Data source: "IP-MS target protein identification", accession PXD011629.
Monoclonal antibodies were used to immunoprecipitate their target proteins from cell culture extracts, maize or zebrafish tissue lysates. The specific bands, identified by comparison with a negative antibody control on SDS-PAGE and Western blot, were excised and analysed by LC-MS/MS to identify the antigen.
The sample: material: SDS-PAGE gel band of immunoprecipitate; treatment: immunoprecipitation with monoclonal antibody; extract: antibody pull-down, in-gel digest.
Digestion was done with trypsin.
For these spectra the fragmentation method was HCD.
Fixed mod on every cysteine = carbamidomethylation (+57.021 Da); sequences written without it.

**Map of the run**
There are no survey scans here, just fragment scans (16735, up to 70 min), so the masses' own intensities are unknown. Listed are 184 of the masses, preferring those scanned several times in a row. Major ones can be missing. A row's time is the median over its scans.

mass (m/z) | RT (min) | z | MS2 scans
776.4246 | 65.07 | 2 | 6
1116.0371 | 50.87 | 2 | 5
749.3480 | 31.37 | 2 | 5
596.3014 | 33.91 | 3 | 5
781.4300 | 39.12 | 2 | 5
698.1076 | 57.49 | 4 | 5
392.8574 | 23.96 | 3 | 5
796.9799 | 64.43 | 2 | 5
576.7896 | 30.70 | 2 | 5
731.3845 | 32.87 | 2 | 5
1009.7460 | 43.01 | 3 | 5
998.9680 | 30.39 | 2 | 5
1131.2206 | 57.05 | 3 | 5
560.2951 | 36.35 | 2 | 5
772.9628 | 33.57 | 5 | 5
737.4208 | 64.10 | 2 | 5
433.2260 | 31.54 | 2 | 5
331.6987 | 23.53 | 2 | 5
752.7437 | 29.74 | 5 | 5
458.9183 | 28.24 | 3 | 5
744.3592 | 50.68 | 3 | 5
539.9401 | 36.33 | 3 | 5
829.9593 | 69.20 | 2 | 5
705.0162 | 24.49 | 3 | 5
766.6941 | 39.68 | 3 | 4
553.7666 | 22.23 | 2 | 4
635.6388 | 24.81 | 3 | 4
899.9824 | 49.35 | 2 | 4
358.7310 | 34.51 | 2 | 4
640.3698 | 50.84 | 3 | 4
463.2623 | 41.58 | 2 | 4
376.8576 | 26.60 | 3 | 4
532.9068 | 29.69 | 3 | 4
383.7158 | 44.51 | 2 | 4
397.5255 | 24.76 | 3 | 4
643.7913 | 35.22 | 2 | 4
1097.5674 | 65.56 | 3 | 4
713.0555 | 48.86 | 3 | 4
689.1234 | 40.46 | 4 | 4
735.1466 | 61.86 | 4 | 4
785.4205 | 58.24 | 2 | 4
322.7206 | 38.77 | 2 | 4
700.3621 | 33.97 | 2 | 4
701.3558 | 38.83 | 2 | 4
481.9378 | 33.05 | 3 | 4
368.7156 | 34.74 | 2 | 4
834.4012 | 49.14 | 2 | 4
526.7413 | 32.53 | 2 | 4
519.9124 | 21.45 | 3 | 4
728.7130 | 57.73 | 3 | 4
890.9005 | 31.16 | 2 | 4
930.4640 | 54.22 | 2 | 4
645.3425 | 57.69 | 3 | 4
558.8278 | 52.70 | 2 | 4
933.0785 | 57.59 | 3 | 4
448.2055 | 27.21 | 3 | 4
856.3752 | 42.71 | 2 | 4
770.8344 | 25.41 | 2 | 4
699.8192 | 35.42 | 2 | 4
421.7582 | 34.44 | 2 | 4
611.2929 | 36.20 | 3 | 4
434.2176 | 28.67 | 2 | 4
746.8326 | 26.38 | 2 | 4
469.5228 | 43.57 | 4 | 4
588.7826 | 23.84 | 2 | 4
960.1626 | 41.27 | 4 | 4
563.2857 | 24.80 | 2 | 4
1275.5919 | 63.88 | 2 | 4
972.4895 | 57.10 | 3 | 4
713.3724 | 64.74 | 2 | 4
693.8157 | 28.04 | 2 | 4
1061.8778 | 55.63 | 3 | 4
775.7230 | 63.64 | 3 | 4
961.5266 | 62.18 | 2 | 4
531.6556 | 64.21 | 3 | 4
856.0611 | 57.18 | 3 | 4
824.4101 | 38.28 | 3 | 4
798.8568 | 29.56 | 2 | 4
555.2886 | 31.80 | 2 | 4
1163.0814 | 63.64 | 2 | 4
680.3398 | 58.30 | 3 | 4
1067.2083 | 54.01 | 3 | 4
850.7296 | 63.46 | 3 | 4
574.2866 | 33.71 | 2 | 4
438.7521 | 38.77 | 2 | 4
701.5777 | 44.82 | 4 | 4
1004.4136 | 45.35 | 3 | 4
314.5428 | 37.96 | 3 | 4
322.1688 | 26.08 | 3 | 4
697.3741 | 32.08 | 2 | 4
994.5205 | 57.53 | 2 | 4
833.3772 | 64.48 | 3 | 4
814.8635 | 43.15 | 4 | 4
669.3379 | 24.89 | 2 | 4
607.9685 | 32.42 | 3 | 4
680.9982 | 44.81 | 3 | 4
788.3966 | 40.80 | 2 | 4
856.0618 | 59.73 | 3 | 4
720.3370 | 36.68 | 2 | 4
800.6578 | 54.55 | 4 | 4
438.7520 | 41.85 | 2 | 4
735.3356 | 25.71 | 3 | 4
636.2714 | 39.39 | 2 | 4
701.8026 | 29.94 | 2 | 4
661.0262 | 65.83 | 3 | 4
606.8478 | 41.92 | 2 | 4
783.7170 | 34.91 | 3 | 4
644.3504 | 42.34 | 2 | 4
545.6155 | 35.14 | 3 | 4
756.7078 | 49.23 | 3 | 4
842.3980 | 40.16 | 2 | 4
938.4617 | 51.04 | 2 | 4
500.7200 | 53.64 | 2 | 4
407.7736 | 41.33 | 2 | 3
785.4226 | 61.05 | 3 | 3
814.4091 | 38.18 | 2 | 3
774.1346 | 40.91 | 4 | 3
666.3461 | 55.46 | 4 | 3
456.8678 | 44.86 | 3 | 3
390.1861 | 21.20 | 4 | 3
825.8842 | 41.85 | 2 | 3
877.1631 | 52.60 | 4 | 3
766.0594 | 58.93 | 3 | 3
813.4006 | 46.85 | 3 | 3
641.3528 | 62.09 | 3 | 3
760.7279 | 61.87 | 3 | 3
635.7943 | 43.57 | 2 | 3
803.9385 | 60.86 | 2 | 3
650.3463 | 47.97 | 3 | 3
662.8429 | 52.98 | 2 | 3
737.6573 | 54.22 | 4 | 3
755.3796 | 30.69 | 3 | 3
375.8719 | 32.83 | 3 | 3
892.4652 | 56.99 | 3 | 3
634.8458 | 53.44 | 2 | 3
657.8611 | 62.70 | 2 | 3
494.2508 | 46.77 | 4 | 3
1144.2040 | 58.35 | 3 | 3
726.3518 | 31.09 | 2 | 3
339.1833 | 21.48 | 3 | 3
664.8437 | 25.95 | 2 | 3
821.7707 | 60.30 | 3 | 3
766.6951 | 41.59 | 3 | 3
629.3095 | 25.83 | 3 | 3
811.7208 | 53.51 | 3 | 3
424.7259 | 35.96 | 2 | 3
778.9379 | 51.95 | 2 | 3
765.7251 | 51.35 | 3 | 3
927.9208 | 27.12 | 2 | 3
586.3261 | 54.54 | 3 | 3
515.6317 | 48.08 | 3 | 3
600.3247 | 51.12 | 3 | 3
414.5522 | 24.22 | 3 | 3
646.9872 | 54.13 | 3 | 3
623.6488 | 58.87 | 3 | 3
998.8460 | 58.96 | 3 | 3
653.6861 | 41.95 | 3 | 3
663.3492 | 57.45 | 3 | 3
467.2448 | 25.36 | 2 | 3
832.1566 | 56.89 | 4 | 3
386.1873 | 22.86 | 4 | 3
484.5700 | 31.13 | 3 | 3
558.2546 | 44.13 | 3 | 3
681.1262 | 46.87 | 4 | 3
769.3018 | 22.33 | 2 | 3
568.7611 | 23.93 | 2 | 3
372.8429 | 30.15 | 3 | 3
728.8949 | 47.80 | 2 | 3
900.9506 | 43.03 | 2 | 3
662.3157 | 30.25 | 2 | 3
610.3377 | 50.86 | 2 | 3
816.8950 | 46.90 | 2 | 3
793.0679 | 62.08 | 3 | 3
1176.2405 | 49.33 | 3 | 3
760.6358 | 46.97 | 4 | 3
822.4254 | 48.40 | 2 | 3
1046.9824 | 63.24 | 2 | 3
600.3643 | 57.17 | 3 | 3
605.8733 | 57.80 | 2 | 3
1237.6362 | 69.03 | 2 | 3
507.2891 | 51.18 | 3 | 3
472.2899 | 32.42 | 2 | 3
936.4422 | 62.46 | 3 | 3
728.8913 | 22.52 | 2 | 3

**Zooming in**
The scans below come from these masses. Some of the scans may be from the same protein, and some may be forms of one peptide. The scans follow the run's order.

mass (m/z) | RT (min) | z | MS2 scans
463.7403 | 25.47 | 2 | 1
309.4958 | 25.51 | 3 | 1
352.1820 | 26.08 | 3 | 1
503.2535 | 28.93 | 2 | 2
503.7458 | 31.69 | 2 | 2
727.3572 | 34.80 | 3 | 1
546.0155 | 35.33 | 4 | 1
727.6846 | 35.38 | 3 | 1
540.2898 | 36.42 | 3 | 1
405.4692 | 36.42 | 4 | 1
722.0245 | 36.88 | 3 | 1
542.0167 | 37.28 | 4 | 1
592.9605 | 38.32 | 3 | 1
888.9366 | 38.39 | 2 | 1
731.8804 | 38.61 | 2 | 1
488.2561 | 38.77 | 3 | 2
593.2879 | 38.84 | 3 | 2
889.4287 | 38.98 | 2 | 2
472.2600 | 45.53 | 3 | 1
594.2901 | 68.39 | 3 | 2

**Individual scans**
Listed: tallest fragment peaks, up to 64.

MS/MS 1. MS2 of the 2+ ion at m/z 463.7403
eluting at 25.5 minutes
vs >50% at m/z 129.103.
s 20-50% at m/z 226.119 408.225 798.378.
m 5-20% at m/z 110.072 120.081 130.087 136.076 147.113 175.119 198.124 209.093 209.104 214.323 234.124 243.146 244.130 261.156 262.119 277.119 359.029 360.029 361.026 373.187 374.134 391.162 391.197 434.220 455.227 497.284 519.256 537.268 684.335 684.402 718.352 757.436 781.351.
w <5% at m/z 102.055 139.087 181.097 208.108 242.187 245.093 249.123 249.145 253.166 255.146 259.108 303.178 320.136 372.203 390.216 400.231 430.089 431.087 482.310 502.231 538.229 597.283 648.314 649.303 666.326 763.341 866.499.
Annotation:
m/z 147.113: y1+
m/z 261.156: y2+
m/z 408.225: y3+
m/z 537.268: y4+
m/z 684.335: y5+
m/z 798.378: y6+
m/z 243.146: b2+
m/z 390.216: b3+
m/z 519.256: b4+
m/z 666.326: b5+
m/z 129.103: y1-H2O+
m/z 130.087: y1-NH3+
m/z 244.130: y2-NH3+
m/z 391.197: y3-NH3+
m/z 781.351: y6-NH3+
m/z 226.119: b2-NH3+
m/z 372.203: b3-H2O+
m/z 373.187: b3-NH3+
m/z 502.231: b4-NH3+
m/z 648.314: b5-H2O+
m/z 649.303: b5-NH3+
m/z 763.341: b6-NH3+
m/z 455.227: precursor-NH3++
m/z 391.162: internal NFE
m/z 538.229: internal NFEF
m/z 102.055: immonium E
m/z 120.081: immonium F
Ranking:
  KNFEFNK | very strong, 99%
Source protein: Dedicator of cytokinesis protein 10 (DOCK10, Q96BY6, Homo sapiens)

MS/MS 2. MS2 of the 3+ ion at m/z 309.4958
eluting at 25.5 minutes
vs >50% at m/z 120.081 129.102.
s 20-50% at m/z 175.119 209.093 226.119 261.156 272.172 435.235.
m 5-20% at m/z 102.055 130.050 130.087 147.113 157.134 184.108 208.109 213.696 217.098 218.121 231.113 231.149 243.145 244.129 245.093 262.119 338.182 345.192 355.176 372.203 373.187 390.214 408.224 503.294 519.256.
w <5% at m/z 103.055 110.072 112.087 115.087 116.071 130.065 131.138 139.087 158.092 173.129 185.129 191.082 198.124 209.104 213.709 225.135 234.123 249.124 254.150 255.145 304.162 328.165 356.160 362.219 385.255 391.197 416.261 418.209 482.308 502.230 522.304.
The same neutral mass as scan 1, in a different charge state and at about the same time. Shared peaks include that scan's b2+, b3+, b4+, y1+, y2+ and y3+.
Annotation:
m/z 147.113: y1+
m/z 261.156: y2+
m/z 408.224: y3+
m/z 243.145: b2+
m/z 390.214: b3+
m/z 519.256: b4+
m/z 129.102: y1-H2O+
m/z 130.087: y1-NH3+
m/z 244.129: y2-NH3+
m/z 391.197: y3-NH3+
m/z 225.135: b2-H2O+
m/z 226.119: b2-NH3+
m/z 372.203: b3-H2O+
m/z 373.187: b3-NH3+
m/z 502.230: b4-NH3+
m/z 362.219: a3+
m/z 234.123: internal NF-CO
m/z 262.119: internal NF
m/z 102.055: immonium E
m/z 120.081: immonium F
Ranking:
  KNFEFNK | very strong, 99%
Source protein: Dedicator of cytokinesis protein 10 (DOCK10, Q96BY6, Homo sapiens)

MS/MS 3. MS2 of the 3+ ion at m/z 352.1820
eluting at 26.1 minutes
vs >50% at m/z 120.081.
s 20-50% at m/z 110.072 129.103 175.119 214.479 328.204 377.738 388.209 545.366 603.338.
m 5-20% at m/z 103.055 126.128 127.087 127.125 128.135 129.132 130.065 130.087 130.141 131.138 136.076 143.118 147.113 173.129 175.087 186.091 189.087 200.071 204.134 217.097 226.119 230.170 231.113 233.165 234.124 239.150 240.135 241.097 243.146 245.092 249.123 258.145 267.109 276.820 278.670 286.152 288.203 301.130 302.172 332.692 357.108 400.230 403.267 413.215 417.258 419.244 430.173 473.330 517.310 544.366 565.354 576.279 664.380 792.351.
Annotation:
m/z 147.113: y1+
m/z 403.267: y3+
m/z 517.310: y4+
m/z 664.380: y5+
m/z 332.692: y5++
m/z 129.103: y1-H2O+
m/z 130.087: y1-NH3+
m/z 258.145: y2-NH3+
m/z 388.209: y6-H2O++
m/z 245.092: b2-NH3+
m/z 234.124: a2+
m/z 120.081: immonium F
Ranking:
  NFEFNKQK | very strong, 99%
Source protein: Dedicator of cytokinesis protein 10 (DOCK10, Q96BY6, Homo sapiens)

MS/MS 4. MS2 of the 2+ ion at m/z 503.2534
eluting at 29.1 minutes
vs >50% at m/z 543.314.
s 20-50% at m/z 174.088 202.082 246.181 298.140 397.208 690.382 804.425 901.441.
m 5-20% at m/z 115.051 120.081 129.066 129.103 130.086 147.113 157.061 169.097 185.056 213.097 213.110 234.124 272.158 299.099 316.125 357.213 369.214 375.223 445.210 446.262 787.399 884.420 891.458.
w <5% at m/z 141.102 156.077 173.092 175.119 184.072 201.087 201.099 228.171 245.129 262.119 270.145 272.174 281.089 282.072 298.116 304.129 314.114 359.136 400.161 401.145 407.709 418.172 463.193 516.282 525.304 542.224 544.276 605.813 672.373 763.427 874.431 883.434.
Annotation:
m/z 147.113: y1+
m/z 246.181: y2+
m/z 375.223: y3+
m/z 446.262: y4+
m/z 543.314: y5+
m/z 272.158: y5++
m/z 690.382: y6+
m/z 804.425: y7+
m/z 891.458: y8+
m/z 202.082: b2+
m/z 316.125: b3+
m/z 463.193: b4+
m/z 129.103: y1-H2O+
m/z 130.086: y1-NH3+
m/z 228.171: y2-H2O+
m/z 357.213: y3-H2O+
m/z 525.304: y5-H2O+
m/z 672.373: y6-H2O+
m/z 787.399: y7-NH3+
m/z 874.431: y8-NH3+
m/z 184.072: b2-H2O+
m/z 185.056: b2-NH3+
m/z 298.116: b3-H2O+
m/z 299.099: b3-NH3+
m/z 174.088: a2+
m/z 141.102: internal PA-CO
m/z 169.097: internal PA
m/z 173.092: internal AE-CO
m/z 201.087: internal AE
m/z 234.124: internal NF-CO
m/z 245.129: internal FP
m/z 262.119: internal NF
m/z 298.140: internal PAE
m/z 397.208: internal PAEV
m/z 445.210: internal FPAE
m/z 120.081: immonium F
Ranking:
  NSNFPAEVK | very strong, 99%
Source protein: Dedicator of cytokinesis protein 10 (DOCK10, Q96BY6, Homo sapiens)

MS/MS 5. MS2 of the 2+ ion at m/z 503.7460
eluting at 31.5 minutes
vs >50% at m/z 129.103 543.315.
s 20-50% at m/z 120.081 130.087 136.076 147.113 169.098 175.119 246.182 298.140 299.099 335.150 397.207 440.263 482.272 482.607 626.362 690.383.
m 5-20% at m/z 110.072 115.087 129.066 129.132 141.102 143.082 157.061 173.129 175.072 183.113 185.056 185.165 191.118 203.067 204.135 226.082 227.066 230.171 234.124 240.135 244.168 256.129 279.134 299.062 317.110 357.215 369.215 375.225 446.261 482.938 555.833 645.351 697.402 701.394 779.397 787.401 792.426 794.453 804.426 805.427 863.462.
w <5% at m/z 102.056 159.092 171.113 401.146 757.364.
Relative to scan 4, this peptide measures about 0.99 Da heavier. The peaks in common include that scan's y1+, y2+, y3+, y4+, y5+, y6+ and y7+. Moved by the same mass: scan 4's b2+ to 203.067, b3+ to 317.110.
Annotation:
m/z 147.113: y1+
m/z 246.182: y2+
m/z 375.225: y3+
m/z 446.261: y4+
m/z 543.315: y5+
m/z 690.383: y6+
m/z 804.426: y7+
m/z 203.067: b2+
m/z 317.110: b3+
m/z 129.103: y1-H2O+
m/z 130.087: y1-NH3+
m/z 357.215: y3-H2O+
m/z 787.401: y7-NH3+
m/z 185.056: b2-H2O+
m/z 299.099: b3-H2O+
m/z 175.072: a2+
m/z 298.140: internal PAE
m/z 397.207: internal PAEV
m/z 102.056: immonium E
m/z 120.081: immonium F
Ranking:
  N(deam)SNFPAEVK | very strong, 98%
Source protein: Dedicator of cytokinesis protein 10 (DOCK10, Q96BY6, Homo sapiens)

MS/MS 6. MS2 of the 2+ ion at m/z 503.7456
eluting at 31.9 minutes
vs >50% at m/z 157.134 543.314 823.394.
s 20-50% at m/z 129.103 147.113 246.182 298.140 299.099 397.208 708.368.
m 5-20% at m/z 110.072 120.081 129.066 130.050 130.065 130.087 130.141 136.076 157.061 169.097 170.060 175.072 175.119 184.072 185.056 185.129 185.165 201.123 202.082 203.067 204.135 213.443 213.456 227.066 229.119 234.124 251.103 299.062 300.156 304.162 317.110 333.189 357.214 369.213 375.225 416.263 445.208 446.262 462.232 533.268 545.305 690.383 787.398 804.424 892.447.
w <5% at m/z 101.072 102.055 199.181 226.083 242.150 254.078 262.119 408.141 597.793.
The same precursor as scan 5 and at about the same time. The peaks in common include that scan's b3+, y1+, y2+, y3+, y4+, y5+, y6+ and y7+.
Annotation:
m/z 147.113: y1+
m/z 246.182: y2+
m/z 375.225: y3+
m/z 446.262: y4+
m/z 543.314: y5+
m/z 690.383: y6+
m/z 804.424: y7+
m/z 203.067: b2+
m/z 317.110: b3+
m/z 129.103: y1-H2O+
m/z 130.087: y1-NH3+
m/z 357.214: y3-H2O+
m/z 787.398: y7-NH3+
m/z 185.056: b2-H2O+
m/z 299.099: b3-H2O+
m/z 175.072: a2+
m/z 298.140: internal PAE
m/z 300.156: internal AEV
m/z 397.208: internal PAEV
m/z 445.208: internal FPAE
m/z 102.055: immonium E
m/z 120.081: immonium F
Ranking:
  N(deam)SNFPAEVK | weak, 60%
  NSN(deam)FPAEVK | very weak, 35%
The site of the modification is ambiguous.
Source protein: Dedicator of cytokinesis protein 10 (DOCK10, Q96BY6, Homo sapiens)

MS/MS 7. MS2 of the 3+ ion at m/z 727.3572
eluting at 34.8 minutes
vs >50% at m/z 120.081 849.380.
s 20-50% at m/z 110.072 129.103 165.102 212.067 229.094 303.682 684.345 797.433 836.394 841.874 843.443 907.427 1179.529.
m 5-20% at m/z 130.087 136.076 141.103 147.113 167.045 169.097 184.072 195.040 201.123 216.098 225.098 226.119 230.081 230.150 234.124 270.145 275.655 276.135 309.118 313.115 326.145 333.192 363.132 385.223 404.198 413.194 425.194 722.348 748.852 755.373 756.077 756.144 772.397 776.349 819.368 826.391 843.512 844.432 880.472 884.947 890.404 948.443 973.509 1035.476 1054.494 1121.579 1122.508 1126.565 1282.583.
Annotation:
m/z 147.113: y1+
m/z 275.655: y4++
m/z 722.348: y6+
m/z 836.394: y7+
m/z 907.427: y8+
m/z 1054.494: y9+
m/z 1282.583: y11+
m/z 748.852: y13++
m/z 276.135: b2+
m/z 413.194: b3+
m/z 684.345: b6+
m/z 797.433: b7+
m/z 1126.565: b10+
m/z 129.103: y1-H2O+
m/z 130.087: y1-NH3+
m/z 230.150: y2-CH4SO+
m/z 404.198: y3-H2O+
m/z 772.397: y7-CH4SO+
m/z 819.368: y7-NH3+
m/z 890.404: y8-NH3+
m/z 880.472: b8-H2O+
m/z 110.072: immonium H
m/z 120.081: immonium F
Ranking:
  FQHSLAITNNFANGDKQM(ox)K | very strong, 99%
Source protein: Dedicator of cytokinesis protein 10 (DOCK10, Q96BY6, Homo sapiens)

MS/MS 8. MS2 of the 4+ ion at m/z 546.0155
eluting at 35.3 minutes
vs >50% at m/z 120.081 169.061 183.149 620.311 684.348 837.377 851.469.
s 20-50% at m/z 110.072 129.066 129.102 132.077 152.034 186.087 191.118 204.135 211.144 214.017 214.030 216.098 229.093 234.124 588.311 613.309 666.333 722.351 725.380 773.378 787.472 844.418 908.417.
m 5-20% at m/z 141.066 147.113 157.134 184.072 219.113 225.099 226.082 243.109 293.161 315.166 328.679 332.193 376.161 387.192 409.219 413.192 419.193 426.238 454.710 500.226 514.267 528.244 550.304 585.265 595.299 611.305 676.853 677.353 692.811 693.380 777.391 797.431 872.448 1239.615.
Relative to scan 7, the neutral mass is about 0.98 Da heavier. Shared peaks include that scan's b3+, b6+, b7+, y1+ and y6+. Moved by the same mass: scan 7's y7+ to 837.377, y8+ to 908.417.
Annotation:
m/z 147.113: y1+
m/z 550.304: y4+
m/z 722.351: y6+
m/z 837.377: y7+
m/z 419.193: y7++
m/z 908.417: y8+
m/z 454.710: y8++
m/z 528.244: y9++
m/z 585.265: y10++
m/z 692.811: y12++
m/z 413.192: b3+
m/z 500.226: b4+
m/z 613.309: b5+
m/z 684.348: b6+
m/z 797.431: b7+
m/z 129.102: y1-H2O+
m/z 773.378: y7-CH4SO+
m/z 387.192: y7-CH4SO++
m/z 844.418: y8-CH4SO+
m/z 595.299: b5-H2O+
m/z 666.333: b6-H2O+
m/z 376.161: internal NNF
m/z 409.219: internal HSLA
m/z 110.072: immonium H
m/z 120.081: immonium F
Ranking:
  FQHSLAITNNFAN(deam)GDKQM(ox)K | very strong, 99%
Source protein: Dedicator of cytokinesis protein 10 (DOCK10, Q96BY6, Homo sapiens)

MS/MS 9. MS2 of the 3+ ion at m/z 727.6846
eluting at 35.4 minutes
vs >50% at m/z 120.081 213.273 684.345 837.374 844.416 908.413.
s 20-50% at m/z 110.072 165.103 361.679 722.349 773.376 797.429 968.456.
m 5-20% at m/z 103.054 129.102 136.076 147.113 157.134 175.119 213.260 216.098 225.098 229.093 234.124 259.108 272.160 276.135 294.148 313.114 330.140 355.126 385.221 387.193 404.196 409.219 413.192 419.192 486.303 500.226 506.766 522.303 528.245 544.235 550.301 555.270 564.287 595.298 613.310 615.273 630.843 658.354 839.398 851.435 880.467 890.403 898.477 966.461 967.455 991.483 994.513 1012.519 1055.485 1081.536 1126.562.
The same neutral mass as scan 8, in a different charge state and at about the same time. The peaks in common include scan 8's b7+, y1+, y4+, y6+, y7+, y7++, y8+ and y9++.
Annotation:
m/z 147.113: y1+
m/z 294.148: y2+
m/z 550.301: y4+
m/z 722.349: y6+
m/z 361.679: y6++
m/z 837.374: y7+
m/z 419.192: y7++
m/z 908.413: y8+
m/z 1055.485: y9+
m/z 528.245: y9++
m/z 276.135: b2+
m/z 413.192: b3+
m/z 500.226: b4+
m/z 613.310: b5+
m/z 684.345: b6+
m/z 797.429: b7+
m/z 898.477: b8+
m/z 1012.519: b9+
m/z 506.766: b9++
m/z 1126.562: b10+
m/z 129.102: y1-H2O+
m/z 404.196: y3-H2O+
m/z 486.303: y4-CH4SO+
m/z 658.354: y6-CH4SO+
m/z 773.376: y7-CH4SO+
m/z 387.193: y7-CH4SO++
m/z 844.416: y8-CH4SO+
m/z 890.403: y8-H2O+
m/z 991.483: y9-CH4SO+
m/z 259.108: b2-NH3+
m/z 595.298: b5-H2O+
m/z 880.467: b8-H2O+
m/z 994.513: b9-H2O+
m/z 555.270: b10-NH3++
m/z 216.098: internal TN
m/z 225.098: internal HS
m/z 229.093: internal NN
m/z 272.160: internal SLA
m/z 330.140: internal TNN
m/z 409.219: internal HSLA
m/z 110.072: immonium H
m/z 120.081: immonium F
Ranking:
  FQHSLAITNNFAN(deam)GDKQM(ox)K | very strong, 99%
Source protein: Dedicator of cytokinesis protein 10 (DOCK10, Q96BY6, Homo sapiens)

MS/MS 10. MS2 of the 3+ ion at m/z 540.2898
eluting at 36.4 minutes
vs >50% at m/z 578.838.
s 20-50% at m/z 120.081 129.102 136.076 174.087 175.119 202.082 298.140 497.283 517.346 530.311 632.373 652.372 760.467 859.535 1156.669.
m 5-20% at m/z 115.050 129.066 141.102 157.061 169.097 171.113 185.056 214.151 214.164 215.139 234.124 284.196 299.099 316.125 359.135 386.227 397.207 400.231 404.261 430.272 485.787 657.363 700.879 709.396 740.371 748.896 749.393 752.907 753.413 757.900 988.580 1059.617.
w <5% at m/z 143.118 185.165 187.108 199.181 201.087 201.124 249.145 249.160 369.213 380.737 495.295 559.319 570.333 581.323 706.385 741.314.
Against scan 4, the neutral mass is about 613.36 Da heavier. The peaks in common include that scan's b2+ and b3+. Shifted by that mass: scan 4's y1+ to 760.467 (y6+ here), y2+ to 859.535 (y7+ here), y3+ to 988.580 (y8+ here), y4+ to 1059.617 (y9+ here), y5+ to 1156.669 (y10+ here).
Annotation:
m/z 175.119: y1+
m/z 404.261: y3+
m/z 517.346: y4+
m/z 632.373: y5+
m/z 760.467: y6+
m/z 380.737: y6++
m/z 859.535: y7+
m/z 430.272: y7++
m/z 988.580: y8+
m/z 1059.617: y9+
m/z 530.311: y9++
m/z 1156.669: y10+
m/z 578.838: y10++
m/z 652.372: y11++
m/z 709.396: y12++
m/z 752.907: y13++
m/z 202.082: b2+
m/z 316.125: b3+
m/z 485.787: y8-H2O++
m/z 700.879: y12-NH3++
m/z 185.056: b2-NH3+
m/z 299.099: b3-NH3+
m/z 174.087: a2+
m/z 141.102: internal PA-CO
m/z 169.097: internal PA
m/z 201.087: internal AE
m/z 215.139: internal LT
m/z 298.140: internal PAE
m/z 397.207: internal PAEV
m/z 120.081: immonium F
m/z 753.413: y13++ isotope
Ranking:
  NSNFPAEVKDLTKR | very strong, 99%
Source protein: Dedicator of cytokinesis protein 10 (DOCK10, Q96BY6, Homo sapiens)
Apparently also in the isolation window: VALVYGQM(ox)NEPPGAR/3 at m/z 539.94, with b2+ 171.113, b3+ 284.196, y4+ 400.231, y5+ 497.283, y7+ 740.371

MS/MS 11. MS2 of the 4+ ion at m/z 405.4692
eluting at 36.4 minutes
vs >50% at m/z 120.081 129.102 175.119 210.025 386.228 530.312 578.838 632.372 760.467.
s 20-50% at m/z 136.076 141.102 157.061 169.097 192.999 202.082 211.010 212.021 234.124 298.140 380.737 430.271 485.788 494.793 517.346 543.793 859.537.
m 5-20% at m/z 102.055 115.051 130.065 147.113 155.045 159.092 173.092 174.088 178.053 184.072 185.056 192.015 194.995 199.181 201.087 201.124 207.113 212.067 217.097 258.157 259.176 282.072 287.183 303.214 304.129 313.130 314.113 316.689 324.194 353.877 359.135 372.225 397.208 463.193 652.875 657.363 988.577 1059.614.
Same neutral mass as scan 10, in a different charge state and at about the same time. Shared peaks include that scan's y6+, y6++, y7+, y7++, y8+, y9+, y9++ and y10++.
Annotation:
m/z 175.119: y1+
m/z 303.214: y2+
m/z 517.346: y4+
m/z 259.176: y4++
m/z 632.372: y5+
m/z 316.689: y5++
m/z 760.467: y6+
m/z 380.737: y6++
m/z 859.537: y7+
m/z 430.271: y7++
m/z 287.183: y7+++
m/z 988.577: y8+
m/z 494.793: y8++
m/z 1059.614: y9+
m/z 530.312: y9++
m/z 353.877: y9+++
m/z 578.838: y10++
m/z 386.228: y10+++
m/z 202.082: b2+
m/z 463.193: b4+
m/z 372.225: y6-NH3++
m/z 485.788: y8-H2O++
m/z 184.072: b2-H2O+
m/z 185.056: b2-NH3+
m/z 174.088: a2+
m/z 141.102: internal PA-CO
m/z 169.097: internal PA
m/z 173.092: internal AE-CO
m/z 201.087: internal AE
m/z 298.140: internal PAE
m/z 397.208: internal PAEV
m/z 102.055: immonium E
m/z 120.081: immonium F
Ranking:
  NSNFPAEVKDLTKR | very strong, 99%
Source protein: Dedicator of cytokinesis protein 10 (DOCK10, Q96BY6, Homo sapiens)

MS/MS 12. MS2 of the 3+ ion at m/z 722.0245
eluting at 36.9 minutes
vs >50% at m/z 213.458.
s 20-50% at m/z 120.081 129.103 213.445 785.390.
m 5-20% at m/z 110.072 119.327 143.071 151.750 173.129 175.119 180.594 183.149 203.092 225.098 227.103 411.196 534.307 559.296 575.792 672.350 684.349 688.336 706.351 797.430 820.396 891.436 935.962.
Against scan 7, this peptide measures about 16.00 Da lighter. Recurring here: that scan's b6+ and b7+. Shifted by that mass: that scan's y6+ to 706.351, y7+ to 820.396, y8+ to 891.436.
Annotation:
m/z 534.307: y4+
m/z 706.351: y6+
m/z 820.396: y7+
m/z 891.436: y8+
m/z 684.349: b6+
m/z 797.430: b7+
m/z 129.103: y1-H2O+
m/z 688.336: y6-H2O+
m/z 935.962: y17-H2O++
m/z 110.072: immonium H
m/z 120.081: immonium F
Ranking:
  FQHSLAITNNFANGDKQMK | strong, 90%
Source protein: Dedicator of cytokinesis protein 10 (DOCK10, Q96BY6, Homo sapiens)

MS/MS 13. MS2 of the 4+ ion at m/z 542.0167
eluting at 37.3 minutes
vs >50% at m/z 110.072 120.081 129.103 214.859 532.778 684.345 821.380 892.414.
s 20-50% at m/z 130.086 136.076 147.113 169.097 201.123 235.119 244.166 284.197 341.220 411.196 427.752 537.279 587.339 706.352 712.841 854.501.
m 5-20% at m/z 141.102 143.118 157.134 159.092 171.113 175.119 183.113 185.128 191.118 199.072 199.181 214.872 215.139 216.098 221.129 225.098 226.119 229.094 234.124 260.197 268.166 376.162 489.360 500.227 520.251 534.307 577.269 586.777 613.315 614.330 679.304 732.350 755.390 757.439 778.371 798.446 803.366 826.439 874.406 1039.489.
Relative to scan 12, the neutral mass is about 0.99 Da heavier. Shared peaks include that scan's b6+, y4+ and y6+. Moved by the same mass: scan 12's y7+ to 821.380, y8+ to 892.414.
Annotation:
m/z 147.113: y1+
m/z 534.307: y4+
m/z 706.352: y6+
m/z 821.380: y7+
m/z 411.196: y7++
m/z 892.414: y8+
m/z 1039.489: y9+
m/z 520.251: y9++
m/z 577.269: y10++
m/z 500.227: b4+
m/z 613.315: b5+
m/z 684.345: b6+
m/z 129.103: y1-H2O+
m/z 130.086: y1-NH3+
m/z 803.366: y7-H2O+
m/z 874.406: y8-H2O+
m/z 732.350: y13-H2O++
m/z 376.162: internal NNF
m/z 110.072: immonium H
m/z 120.081: immonium F
Ranking:
  FQHSLAITNNFAN(deam)GDKQMK | very strong, 99%
Source protein: Dedicator of cytokinesis protein 10 (DOCK10, Q96BY6, Homo sapiens)

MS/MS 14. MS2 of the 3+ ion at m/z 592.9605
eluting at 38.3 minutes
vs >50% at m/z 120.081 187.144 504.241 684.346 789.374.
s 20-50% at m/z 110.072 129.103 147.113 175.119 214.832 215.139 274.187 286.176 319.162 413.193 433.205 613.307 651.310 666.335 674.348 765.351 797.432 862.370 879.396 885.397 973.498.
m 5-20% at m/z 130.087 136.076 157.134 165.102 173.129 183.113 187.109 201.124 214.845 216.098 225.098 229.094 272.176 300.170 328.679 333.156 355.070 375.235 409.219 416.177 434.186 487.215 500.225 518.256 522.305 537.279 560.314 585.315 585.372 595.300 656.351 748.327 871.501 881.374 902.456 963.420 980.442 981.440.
Against scan 12, the neutral mass is about 387.19 Da lighter. Recurring here: that scan's b6+ and b7+. Moved by the same mass: scan 12's y4+ to 147.113 (y1+ here), y6+ to 319.162 (y3+ here), y7+ to 433.205 (y4+ here), y8+ to 504.241 (y5+ here).
Annotation:
m/z 147.113: y1+
m/z 319.162: y3+
m/z 433.205: y4+
m/z 504.241: y5+
m/z 651.310: y6+
m/z 765.351: y7+
m/z 879.396: y8+
m/z 980.442: y9+
m/z 413.193: b3+
m/z 500.225: b4+
m/z 613.307: b5+
m/z 684.346: b6+
m/z 797.432: b7+
m/z 129.103: y1-H2O+
m/z 130.087: y1-NH3+
m/z 416.177: y4-NH3+
m/z 487.215: y5-NH3+
m/z 748.327: y7-NH3+
m/z 862.370: y8-NH3+
m/z 963.420: y9-NH3+
m/z 595.300: b5-H2O+
m/z 666.335: b6-H2O+
m/z 585.315: a5+
m/z 656.351: a6+
m/z 173.129: internal SL-CO
m/z 183.113: internal SL-H2O
m/z 187.144: internal IT-CO
m/z 201.124: internal SL
m/z 215.139: internal IT
m/z 216.098: internal TN
m/z 225.098: internal HS
m/z 229.094: internal NN
m/z 286.176: internal AIT
m/z 333.156: internal NFA
m/z 409.219: internal HSLA
m/z 110.072: immonium H
m/z 120.081: immonium F
m/z 981.440: y9+ isotope
Ranking:
  FQHSLAITNNFANGDK | very strong, 99%
Source protein: Dedicator of cytokinesis protein 10 (DOCK10, Q96BY6, Homo sapiens)

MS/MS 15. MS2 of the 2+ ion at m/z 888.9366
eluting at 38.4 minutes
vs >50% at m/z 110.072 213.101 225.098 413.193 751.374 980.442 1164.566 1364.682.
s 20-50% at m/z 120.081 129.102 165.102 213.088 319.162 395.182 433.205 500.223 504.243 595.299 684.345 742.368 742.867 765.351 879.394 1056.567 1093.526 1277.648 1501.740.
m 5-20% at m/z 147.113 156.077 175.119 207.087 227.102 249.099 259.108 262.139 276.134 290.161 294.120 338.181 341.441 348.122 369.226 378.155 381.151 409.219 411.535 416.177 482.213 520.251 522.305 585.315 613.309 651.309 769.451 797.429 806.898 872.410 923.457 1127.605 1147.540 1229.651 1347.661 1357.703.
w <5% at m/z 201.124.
The same neutral mass as scan 14, in a different charge state and at about the same time. The peaks in common include scan 14's y1+, y3+, y4+, y5+, y6+, y7+, y8+ and y9+.
Annotation:
m/z 147.113: y1+
m/z 262.139: y2+
m/z 319.162: y3+
m/z 433.205: y4+
m/z 504.243: y5+
m/z 651.309: y6+
m/z 765.351: y7+
m/z 879.394: y8+
m/z 980.442: y9+
m/z 1093.526: y10+
m/z 1164.566: y11+
m/z 1277.648: y12+
m/z 1364.682: y13+
m/z 1501.740: y14+
m/z 751.374: y14++
m/z 276.134: b2+
m/z 413.193: b3+
m/z 500.223: b4+
m/z 613.309: b5+
m/z 684.345: b6+
m/z 797.429: b7+
m/z 129.102: y1-H2O+
m/z 416.177: y4-NH3+
m/z 1147.540: y11-NH3+
m/z 1347.661: y13-NH3+
m/z 742.368: y14-H2O++
m/z 742.867: y14-NH3++
m/z 259.108: b2-NH3+
m/z 395.182: b3-H2O+
m/z 482.213: b4-H2O+
m/z 595.299: b5-H2O+
m/z 585.315: a5+
m/z 201.124: internal SL
m/z 207.087: internal HS-H2O
m/z 225.098: internal HS
m/z 338.181: internal HSL
m/z 409.219: internal HSLA
m/z 110.072: immonium H
m/z 120.081: immonium F
Ranking:
  FQHSLAITNNFANGDK | very strong, 99%
Source protein: Dedicator of cytokinesis protein 10 (DOCK10, Q96BY6, Homo sapiens)

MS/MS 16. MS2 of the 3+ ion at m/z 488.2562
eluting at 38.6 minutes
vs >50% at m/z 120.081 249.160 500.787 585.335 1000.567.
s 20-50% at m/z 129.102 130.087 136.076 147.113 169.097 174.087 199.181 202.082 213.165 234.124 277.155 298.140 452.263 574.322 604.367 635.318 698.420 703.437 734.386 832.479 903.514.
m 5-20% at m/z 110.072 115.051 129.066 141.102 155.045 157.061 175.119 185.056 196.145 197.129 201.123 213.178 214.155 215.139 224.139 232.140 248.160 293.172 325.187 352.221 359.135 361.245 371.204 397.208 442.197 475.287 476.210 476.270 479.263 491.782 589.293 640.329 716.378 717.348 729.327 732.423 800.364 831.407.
Against scan 10, the neutral mass is about 156.10 Da lighter. Recurring here: scan 10's b2+. Shifted by that mass: that scan's y3+ to 248.160 (y2+ here), y4+ to 361.245 (y3+ here), y5+ to 476.270 (y4+ here), y6+ to 604.367 (y5+ here), y7+ to 703.437 (y6+ here).
Annotation:
m/z 147.113: y1+
m/z 248.160: y2+
m/z 361.245: y3+
m/z 476.270: y4+
m/z 604.367: y5+
m/z 703.437: y6+
m/z 352.221: y6++
m/z 832.479: y7+
m/z 903.514: y8+
m/z 452.263: y8++
m/z 1000.567: y9+
m/z 500.787: y9++
m/z 574.322: y10++
m/z 202.082: b2+
m/z 129.102: y1-H2O+
m/z 130.087: y1-NH3+
m/z 491.782: y9-H2O++
m/z 185.056: b2-NH3+
m/z 174.087: a2+
m/z 141.102: internal PA-CO
m/z 169.097: internal PA
m/z 197.129: internal LT-H2O
m/z 215.139: internal LT
m/z 298.140: internal PAE
m/z 397.208: internal PAEV
m/z 640.329: internal PAEVKD
m/z 120.081: immonium F
Ranking:
  NSNFPAEVKDLTK | very strong, 99%
Source protein: Dedicator of cytokinesis protein 10 (DOCK10, Q96BY6, Homo sapiens)

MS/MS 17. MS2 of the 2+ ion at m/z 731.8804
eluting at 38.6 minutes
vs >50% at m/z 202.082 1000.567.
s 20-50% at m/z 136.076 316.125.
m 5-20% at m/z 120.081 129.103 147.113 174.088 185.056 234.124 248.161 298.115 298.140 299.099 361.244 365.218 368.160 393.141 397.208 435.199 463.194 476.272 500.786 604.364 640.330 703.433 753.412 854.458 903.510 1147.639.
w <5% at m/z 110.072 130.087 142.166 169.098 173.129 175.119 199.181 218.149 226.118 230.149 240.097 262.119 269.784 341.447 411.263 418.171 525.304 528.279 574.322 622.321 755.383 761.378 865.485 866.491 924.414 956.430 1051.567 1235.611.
Same neutral mass as scan 16, in a different charge state and at about the same time. Recurring here: that scan's y3+, y4+, y5+, y6+, y8+, y9+, y9++ and y10++.
Annotation:
m/z 147.113: y1+
m/z 248.161: y2+
m/z 361.244: y3+
m/z 476.272: y4+
m/z 604.364: y5+
m/z 703.433: y6+
m/z 903.510: y8+
m/z 1000.567: y9+
m/z 500.786: y9++
m/z 1147.639: y10+
m/z 574.322: y10++
m/z 202.082: b2+
m/z 316.125: b3+
m/z 463.194: b4+
m/z 129.103: y1-H2O+
m/z 130.087: y1-NH3+
m/z 230.149: y2-H2O+
m/z 185.056: b2-NH3+
m/z 298.115: b3-H2O+
m/z 299.099: b3-NH3+
m/z 174.088: a2+
m/z 435.199: a4+
m/z 169.098: internal PA
m/z 234.124: internal NF-CO
m/z 262.119: internal NF
m/z 298.140: internal PAE
m/z 397.208: internal PAEV
m/z 525.304: internal PAEVK
m/z 640.330: internal PAEVKD
m/z 120.081: immonium F
Ranking:
  NSNFPAEVKDLTK | very strong, 99%
Source protein: Dedicator of cytokinesis protein 10 (DOCK10, Q96BY6, Homo sapiens)

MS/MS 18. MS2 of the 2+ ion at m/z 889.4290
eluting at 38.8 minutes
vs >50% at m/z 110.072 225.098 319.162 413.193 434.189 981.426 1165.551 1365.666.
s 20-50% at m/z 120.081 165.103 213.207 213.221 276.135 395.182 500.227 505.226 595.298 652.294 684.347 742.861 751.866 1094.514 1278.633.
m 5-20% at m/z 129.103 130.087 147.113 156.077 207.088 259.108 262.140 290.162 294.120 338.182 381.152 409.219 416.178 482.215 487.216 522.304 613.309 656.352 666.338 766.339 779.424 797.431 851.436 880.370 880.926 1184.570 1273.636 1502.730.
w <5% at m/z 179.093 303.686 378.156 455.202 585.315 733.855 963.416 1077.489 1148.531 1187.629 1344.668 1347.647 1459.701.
Against scan 14, the neutral mass is about 0.98 Da heavier. Shared peaks include that scan's b3+, b4+, b5+, b6+, b7+, y1+ and y3+. Moved by the same mass: scan 14's y4+ to 434.189, y5+ to 505.226, y6+ to 652.294, y7+ to 766.339, y9+ to 981.426.
Annotation:
m/z 147.113: y1+
m/z 262.140: y2+
m/z 319.162: y3+
m/z 434.189: y4+
m/z 505.226: y5+
m/z 652.294: y6+
m/z 766.339: y7+
m/z 981.426: y9+
m/z 1094.514: y10+
m/z 1165.551: y11+
m/z 1278.633: y12+
m/z 1365.666: y13+
m/z 1502.730: y14+
m/z 751.866: y14++
m/z 276.135: b2+
m/z 413.193: b3+
m/z 500.227: b4+
m/z 613.309: b5+
m/z 684.347: b6+
m/z 797.431: b7+
m/z 1273.636: b11+
m/z 1344.668: b12+
m/z 1459.701: b13+
m/z 129.103: y1-H2O+
m/z 130.087: y1-NH3+
m/z 416.178: y4-H2O+
m/z 487.216: y5-H2O+
m/z 963.416: y9-H2O+
m/z 1077.489: y10-NH3+
m/z 1148.531: y11-NH3+
m/z 1347.647: y13-H2O+
m/z 742.861: y14-H2O++
m/z 259.108: b2-NH3+
m/z 395.182: b3-H2O+
m/z 482.215: b4-H2O+
m/z 595.298: b5-H2O+
m/z 666.338: b6-H2O+
m/z 779.424: b7-H2O+
m/z 585.315: a5+
m/z 656.352: a6+
m/z 207.088: internal HS-H2O
m/z 225.098: internal HS
m/z 338.182: internal HSL
m/z 409.219: internal HSLA
m/z 110.072: immonium H
m/z 120.081: immonium F
Ranking:
  FQHSLAITNNFAN(deam)GDK | very strong, 99%
Source protein: Dedicator of cytokinesis protein 10 (DOCK10, Q96BY6, Homo sapiens)

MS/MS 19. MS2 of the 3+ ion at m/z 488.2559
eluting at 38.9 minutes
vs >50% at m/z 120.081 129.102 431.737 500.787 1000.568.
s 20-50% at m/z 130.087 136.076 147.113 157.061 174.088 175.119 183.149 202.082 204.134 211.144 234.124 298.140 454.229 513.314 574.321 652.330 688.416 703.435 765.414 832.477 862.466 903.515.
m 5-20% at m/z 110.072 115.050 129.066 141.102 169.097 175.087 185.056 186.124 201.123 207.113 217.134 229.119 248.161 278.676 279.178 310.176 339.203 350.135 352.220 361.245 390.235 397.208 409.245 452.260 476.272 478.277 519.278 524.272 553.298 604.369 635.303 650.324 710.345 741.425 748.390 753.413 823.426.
Same neutral mass as scan 17, at another charge and at about the same time. Shared peaks include that scan's y3+, y4+, y5+, y6+, y8+, y9+, y9++ and y10++.
Annotation:
m/z 147.113: y1+
m/z 248.161: y2+
m/z 361.245: y3+
m/z 476.272: y4+
m/z 604.369: y5+
m/z 703.435: y6+
m/z 352.220: y6++
m/z 832.477: y7+
m/z 903.515: y8+
m/z 452.260: y8++
m/z 1000.568: y9+
m/z 500.787: y9++
m/z 574.321: y10++
m/z 202.082: b2+
m/z 129.102: y1-H2O+
m/z 130.087: y1-NH3+
m/z 185.056: b2-NH3+
m/z 174.088: a2+
m/z 298.140: internal PAE
m/z 397.208: internal PAEV
m/z 120.081: immonium F
Ranking:
  NSNFPAEVKDLTK | very strong, 99%
Source protein: Dedicator of cytokinesis protein 10 (DOCK10, Q96BY6, Homo sapiens)

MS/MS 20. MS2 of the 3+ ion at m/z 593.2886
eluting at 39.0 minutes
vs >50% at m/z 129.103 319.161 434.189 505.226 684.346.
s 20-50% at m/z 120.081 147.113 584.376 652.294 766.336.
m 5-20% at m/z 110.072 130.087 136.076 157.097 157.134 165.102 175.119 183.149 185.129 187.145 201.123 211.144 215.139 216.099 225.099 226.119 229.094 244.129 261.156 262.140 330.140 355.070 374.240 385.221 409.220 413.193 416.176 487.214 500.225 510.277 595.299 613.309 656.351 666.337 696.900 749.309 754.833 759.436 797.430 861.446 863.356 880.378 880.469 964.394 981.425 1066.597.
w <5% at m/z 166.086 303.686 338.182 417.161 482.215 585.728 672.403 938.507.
Same neutral mass as scan 18, in a different charge state and at about the same time. Recurring here: scan 18's y1+, y2+, y3+, y4+, y5+, y6+, y7+ and y9+.
Annotation:
m/z 147.113: y1+
m/z 262.140: y2+
m/z 319.161: y3+
m/z 434.189: y4+
m/z 505.226: y5+
m/z 652.294: y6+
m/z 766.336: y7+
m/z 880.378: y8+
m/z 981.425: y9+
m/z 413.193: b3+
m/z 500.225: b4+
m/z 613.309: b5+
m/z 684.346: b6+
m/z 797.430: b7+
m/z 129.103: y1-H2O+
m/z 130.087: y1-NH3+
m/z 244.129: y2-H2O+
m/z 416.176: y4-H2O+
m/z 417.161: y4-NH3+
m/z 487.214: y5-H2O+
m/z 749.309: y7-NH3+
m/z 863.356: y8-NH3+
m/z 964.394: y9-NH3+
m/z 482.215: b4-H2O+
m/z 595.299: b5-H2O+
m/z 666.337: b6-H2O+
m/z 880.469: b8-H2O+
m/z 656.351: a6+
m/z 157.134: internal LA-CO
m/z 185.129: internal LA
m/z 187.145: internal IT-CO
m/z 201.123: internal SL
m/z 215.139: internal IT
m/z 216.099: internal TN
m/z 225.099: internal HS
m/z 229.094: internal NN
m/z 330.140: internal TNN
m/z 338.182: internal HSL
m/z 409.220: internal HSLA
m/z 110.072: immonium H
m/z 120.081: immonium F
Ranking:
  FQHSLAITNNFAN(deam)GDK | very strong, 99%
Source protein: Dedicator of cytokinesis protein 10 (DOCK10, Q96BY6, Homo sapiens)

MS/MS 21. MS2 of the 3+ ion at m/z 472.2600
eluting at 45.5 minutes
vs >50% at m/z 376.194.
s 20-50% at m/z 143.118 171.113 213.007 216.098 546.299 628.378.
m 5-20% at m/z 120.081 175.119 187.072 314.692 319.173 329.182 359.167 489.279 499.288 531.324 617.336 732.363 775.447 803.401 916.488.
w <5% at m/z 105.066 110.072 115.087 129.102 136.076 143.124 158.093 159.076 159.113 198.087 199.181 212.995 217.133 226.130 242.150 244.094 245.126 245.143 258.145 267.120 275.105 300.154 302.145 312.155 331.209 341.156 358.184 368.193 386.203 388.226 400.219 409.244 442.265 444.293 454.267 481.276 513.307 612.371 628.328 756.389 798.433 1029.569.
Annotation:
m/z 175.119: y1+
m/z 319.173: y3+
m/z 376.194: y4+
m/z 489.279: y5+
m/z 245.143: y5++
m/z 546.299: y6+
m/z 617.336: y7+
m/z 732.363: y8+
m/z 803.401: y9+
m/z 916.488: y10+
m/z 1029.569: y11+
m/z 171.113: b2+
m/z 258.145: b3+
m/z 386.203: b4+
m/z 499.288: b5+
m/z 612.371: b6+
m/z 798.433: b8+
m/z 158.093: y1-NH3+
m/z 245.126: y2-NH3+
m/z 302.145: y3-NH3+
m/z 358.184: y4-H2O+
m/z 359.167: y4-NH3+
m/z 368.193: b4-H2O+
m/z 481.276: b5-H2O+
m/z 143.118: a2+
m/z 159.076: internal AD-CO
m/z 187.072: internal AD
m/z 198.087: internal SQ-H2O
m/z 216.098: internal SQ
m/z 242.150: internal QL
m/z 244.094: internal DAG
m/z 300.154: internal IAD
m/z 329.182: internal SQL
m/z 442.265: internal SQLI
Ranking:
  AVSQLIADAGIGGSR | very strong, 99%
Source protein: Dedicator of cytokinesis protein 10 (DOCK10, Q96BY6, Homo sapiens)

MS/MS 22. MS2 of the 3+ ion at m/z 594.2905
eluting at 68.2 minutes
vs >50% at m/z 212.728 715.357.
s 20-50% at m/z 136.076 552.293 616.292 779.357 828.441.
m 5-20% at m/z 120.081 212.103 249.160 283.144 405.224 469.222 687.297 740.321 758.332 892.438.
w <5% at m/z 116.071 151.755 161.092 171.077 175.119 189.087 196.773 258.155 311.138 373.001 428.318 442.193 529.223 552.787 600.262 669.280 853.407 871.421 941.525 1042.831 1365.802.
Annotation:
m/z 175.119: y1+
m/z 469.222: y3+
m/z 616.292: y4+
m/z 779.357: y5+
m/z 892.438: y6+
m/z 189.087: b2+
m/z 258.155: y2-CH4SO+
m/z 405.224: y3-CH4SO+
m/z 552.293: y4-CH4SO+
m/z 715.357: y5-CH4SO+
m/z 828.441: y6-CH4SO+
m/z 941.525: y7-CH4SO+
m/z 171.077: b2-H2O+
m/z 529.223: b5-H2O+
m/z 600.262: b6-H2O+
m/z 687.297: b7-H2O+
m/z 758.332: b8-H2O+
m/z 871.421: b9-H2O+
m/z 161.092: a2+
m/z 120.081: immonium F
m/z 136.076: immonium Y
Ranking:
  STQTEASALLYFFM(ox)R | strong, 90%
Source protein: Dedicator of cytokinesis protein 10 (DOCK10, Q96BY6, Homo sapiens)

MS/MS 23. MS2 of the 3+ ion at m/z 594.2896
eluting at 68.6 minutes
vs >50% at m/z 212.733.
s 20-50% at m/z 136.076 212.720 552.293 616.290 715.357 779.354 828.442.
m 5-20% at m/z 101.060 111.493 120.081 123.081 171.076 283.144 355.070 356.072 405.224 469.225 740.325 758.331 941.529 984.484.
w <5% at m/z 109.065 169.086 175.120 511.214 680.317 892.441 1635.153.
The same precursor as scan 22 and at about the same time. The peaks in common include scan 22's y1+, y3+, y4+, y5+ and y6+.
Annotation:
m/z 175.120: y1+
m/z 469.225: y3+
m/z 616.290: y4+
m/z 779.354: y5+
m/z 892.441: y6+
m/z 405.224: y3-CH4SO+
m/z 552.293: y4-CH4SO+
m/z 715.357: y5-CH4SO+
m/z 828.442: y6-CH4SO+
m/z 941.529: y7-CH4SO+
m/z 171.076: b2-H2O+
m/z 758.331: b8-H2O+
m/z 120.081: immonium F
m/z 136.076: immonium Y
Ranking:
  STQTEASALLYFFM(ox)R | strong, 90%
Source protein: Dedicator of cytokinesis protein 10 (DOCK10, Q96BY6, Homo sapiens)

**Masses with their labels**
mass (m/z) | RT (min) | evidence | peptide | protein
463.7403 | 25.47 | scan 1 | KNFEFNK | DOCK10
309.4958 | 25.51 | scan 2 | KNFEFNK | DOCK10
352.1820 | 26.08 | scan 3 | NFEFNKQK | DOCK10
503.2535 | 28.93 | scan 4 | NSNFPAEVK | DOCK10
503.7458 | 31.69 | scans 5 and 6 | N(deam)SNFPAEVK | DOCK10
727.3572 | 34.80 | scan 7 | FQHSLAITNNFANGDKQM(ox)K | DOCK10
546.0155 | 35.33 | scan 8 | FQHSLAITNNFAN(deam)GDKQM(ox)K | DOCK10
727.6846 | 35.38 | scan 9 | FQHSLAITNNFAN(deam)GDKQM(ox)K | DOCK10
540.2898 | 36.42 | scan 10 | NSNFPAEVKDLTKR | DOCK10
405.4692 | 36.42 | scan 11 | NSNFPAEVKDLTKR | DOCK10
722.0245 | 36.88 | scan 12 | FQHSLAITNNFANGDKQMK | DOCK10
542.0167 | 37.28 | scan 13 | FQHSLAITNNFAN(deam)GDKQMK | DOCK10
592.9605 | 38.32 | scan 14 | FQHSLAITNNFANGDK | DOCK10
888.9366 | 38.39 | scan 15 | FQHSLAITNNFANGDK | DOCK10
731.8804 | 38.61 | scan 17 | NSNFPAEVKDLTK | DOCK10
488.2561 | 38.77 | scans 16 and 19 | NSNFPAEVKDLTK | DOCK10
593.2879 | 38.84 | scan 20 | FQHSLAITNNFAN(deam)GDK | DOCK10
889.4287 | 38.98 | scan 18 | FQHSLAITNNFAN(deam)GDK | DOCK10
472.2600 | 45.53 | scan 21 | AVSQLIADAGIGGSR | DOCK10
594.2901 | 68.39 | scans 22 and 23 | STQTEASALLYFFM(ox)R | DOCK10

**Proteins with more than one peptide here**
- Scans 1, 2, 3, 4, 5, 6, 7, 8, 9, 10, 11, 12, 13, 14, 15, 16, 17, 18, 19, 20, 21, 22 and 23: 9 peptides of Dedicator of cytokinesis protein 10 (DOCK10, Q96BY6, Homo sapiens). These scans cover residues 1578-1601 and 1613-1660 of its 2186 residues.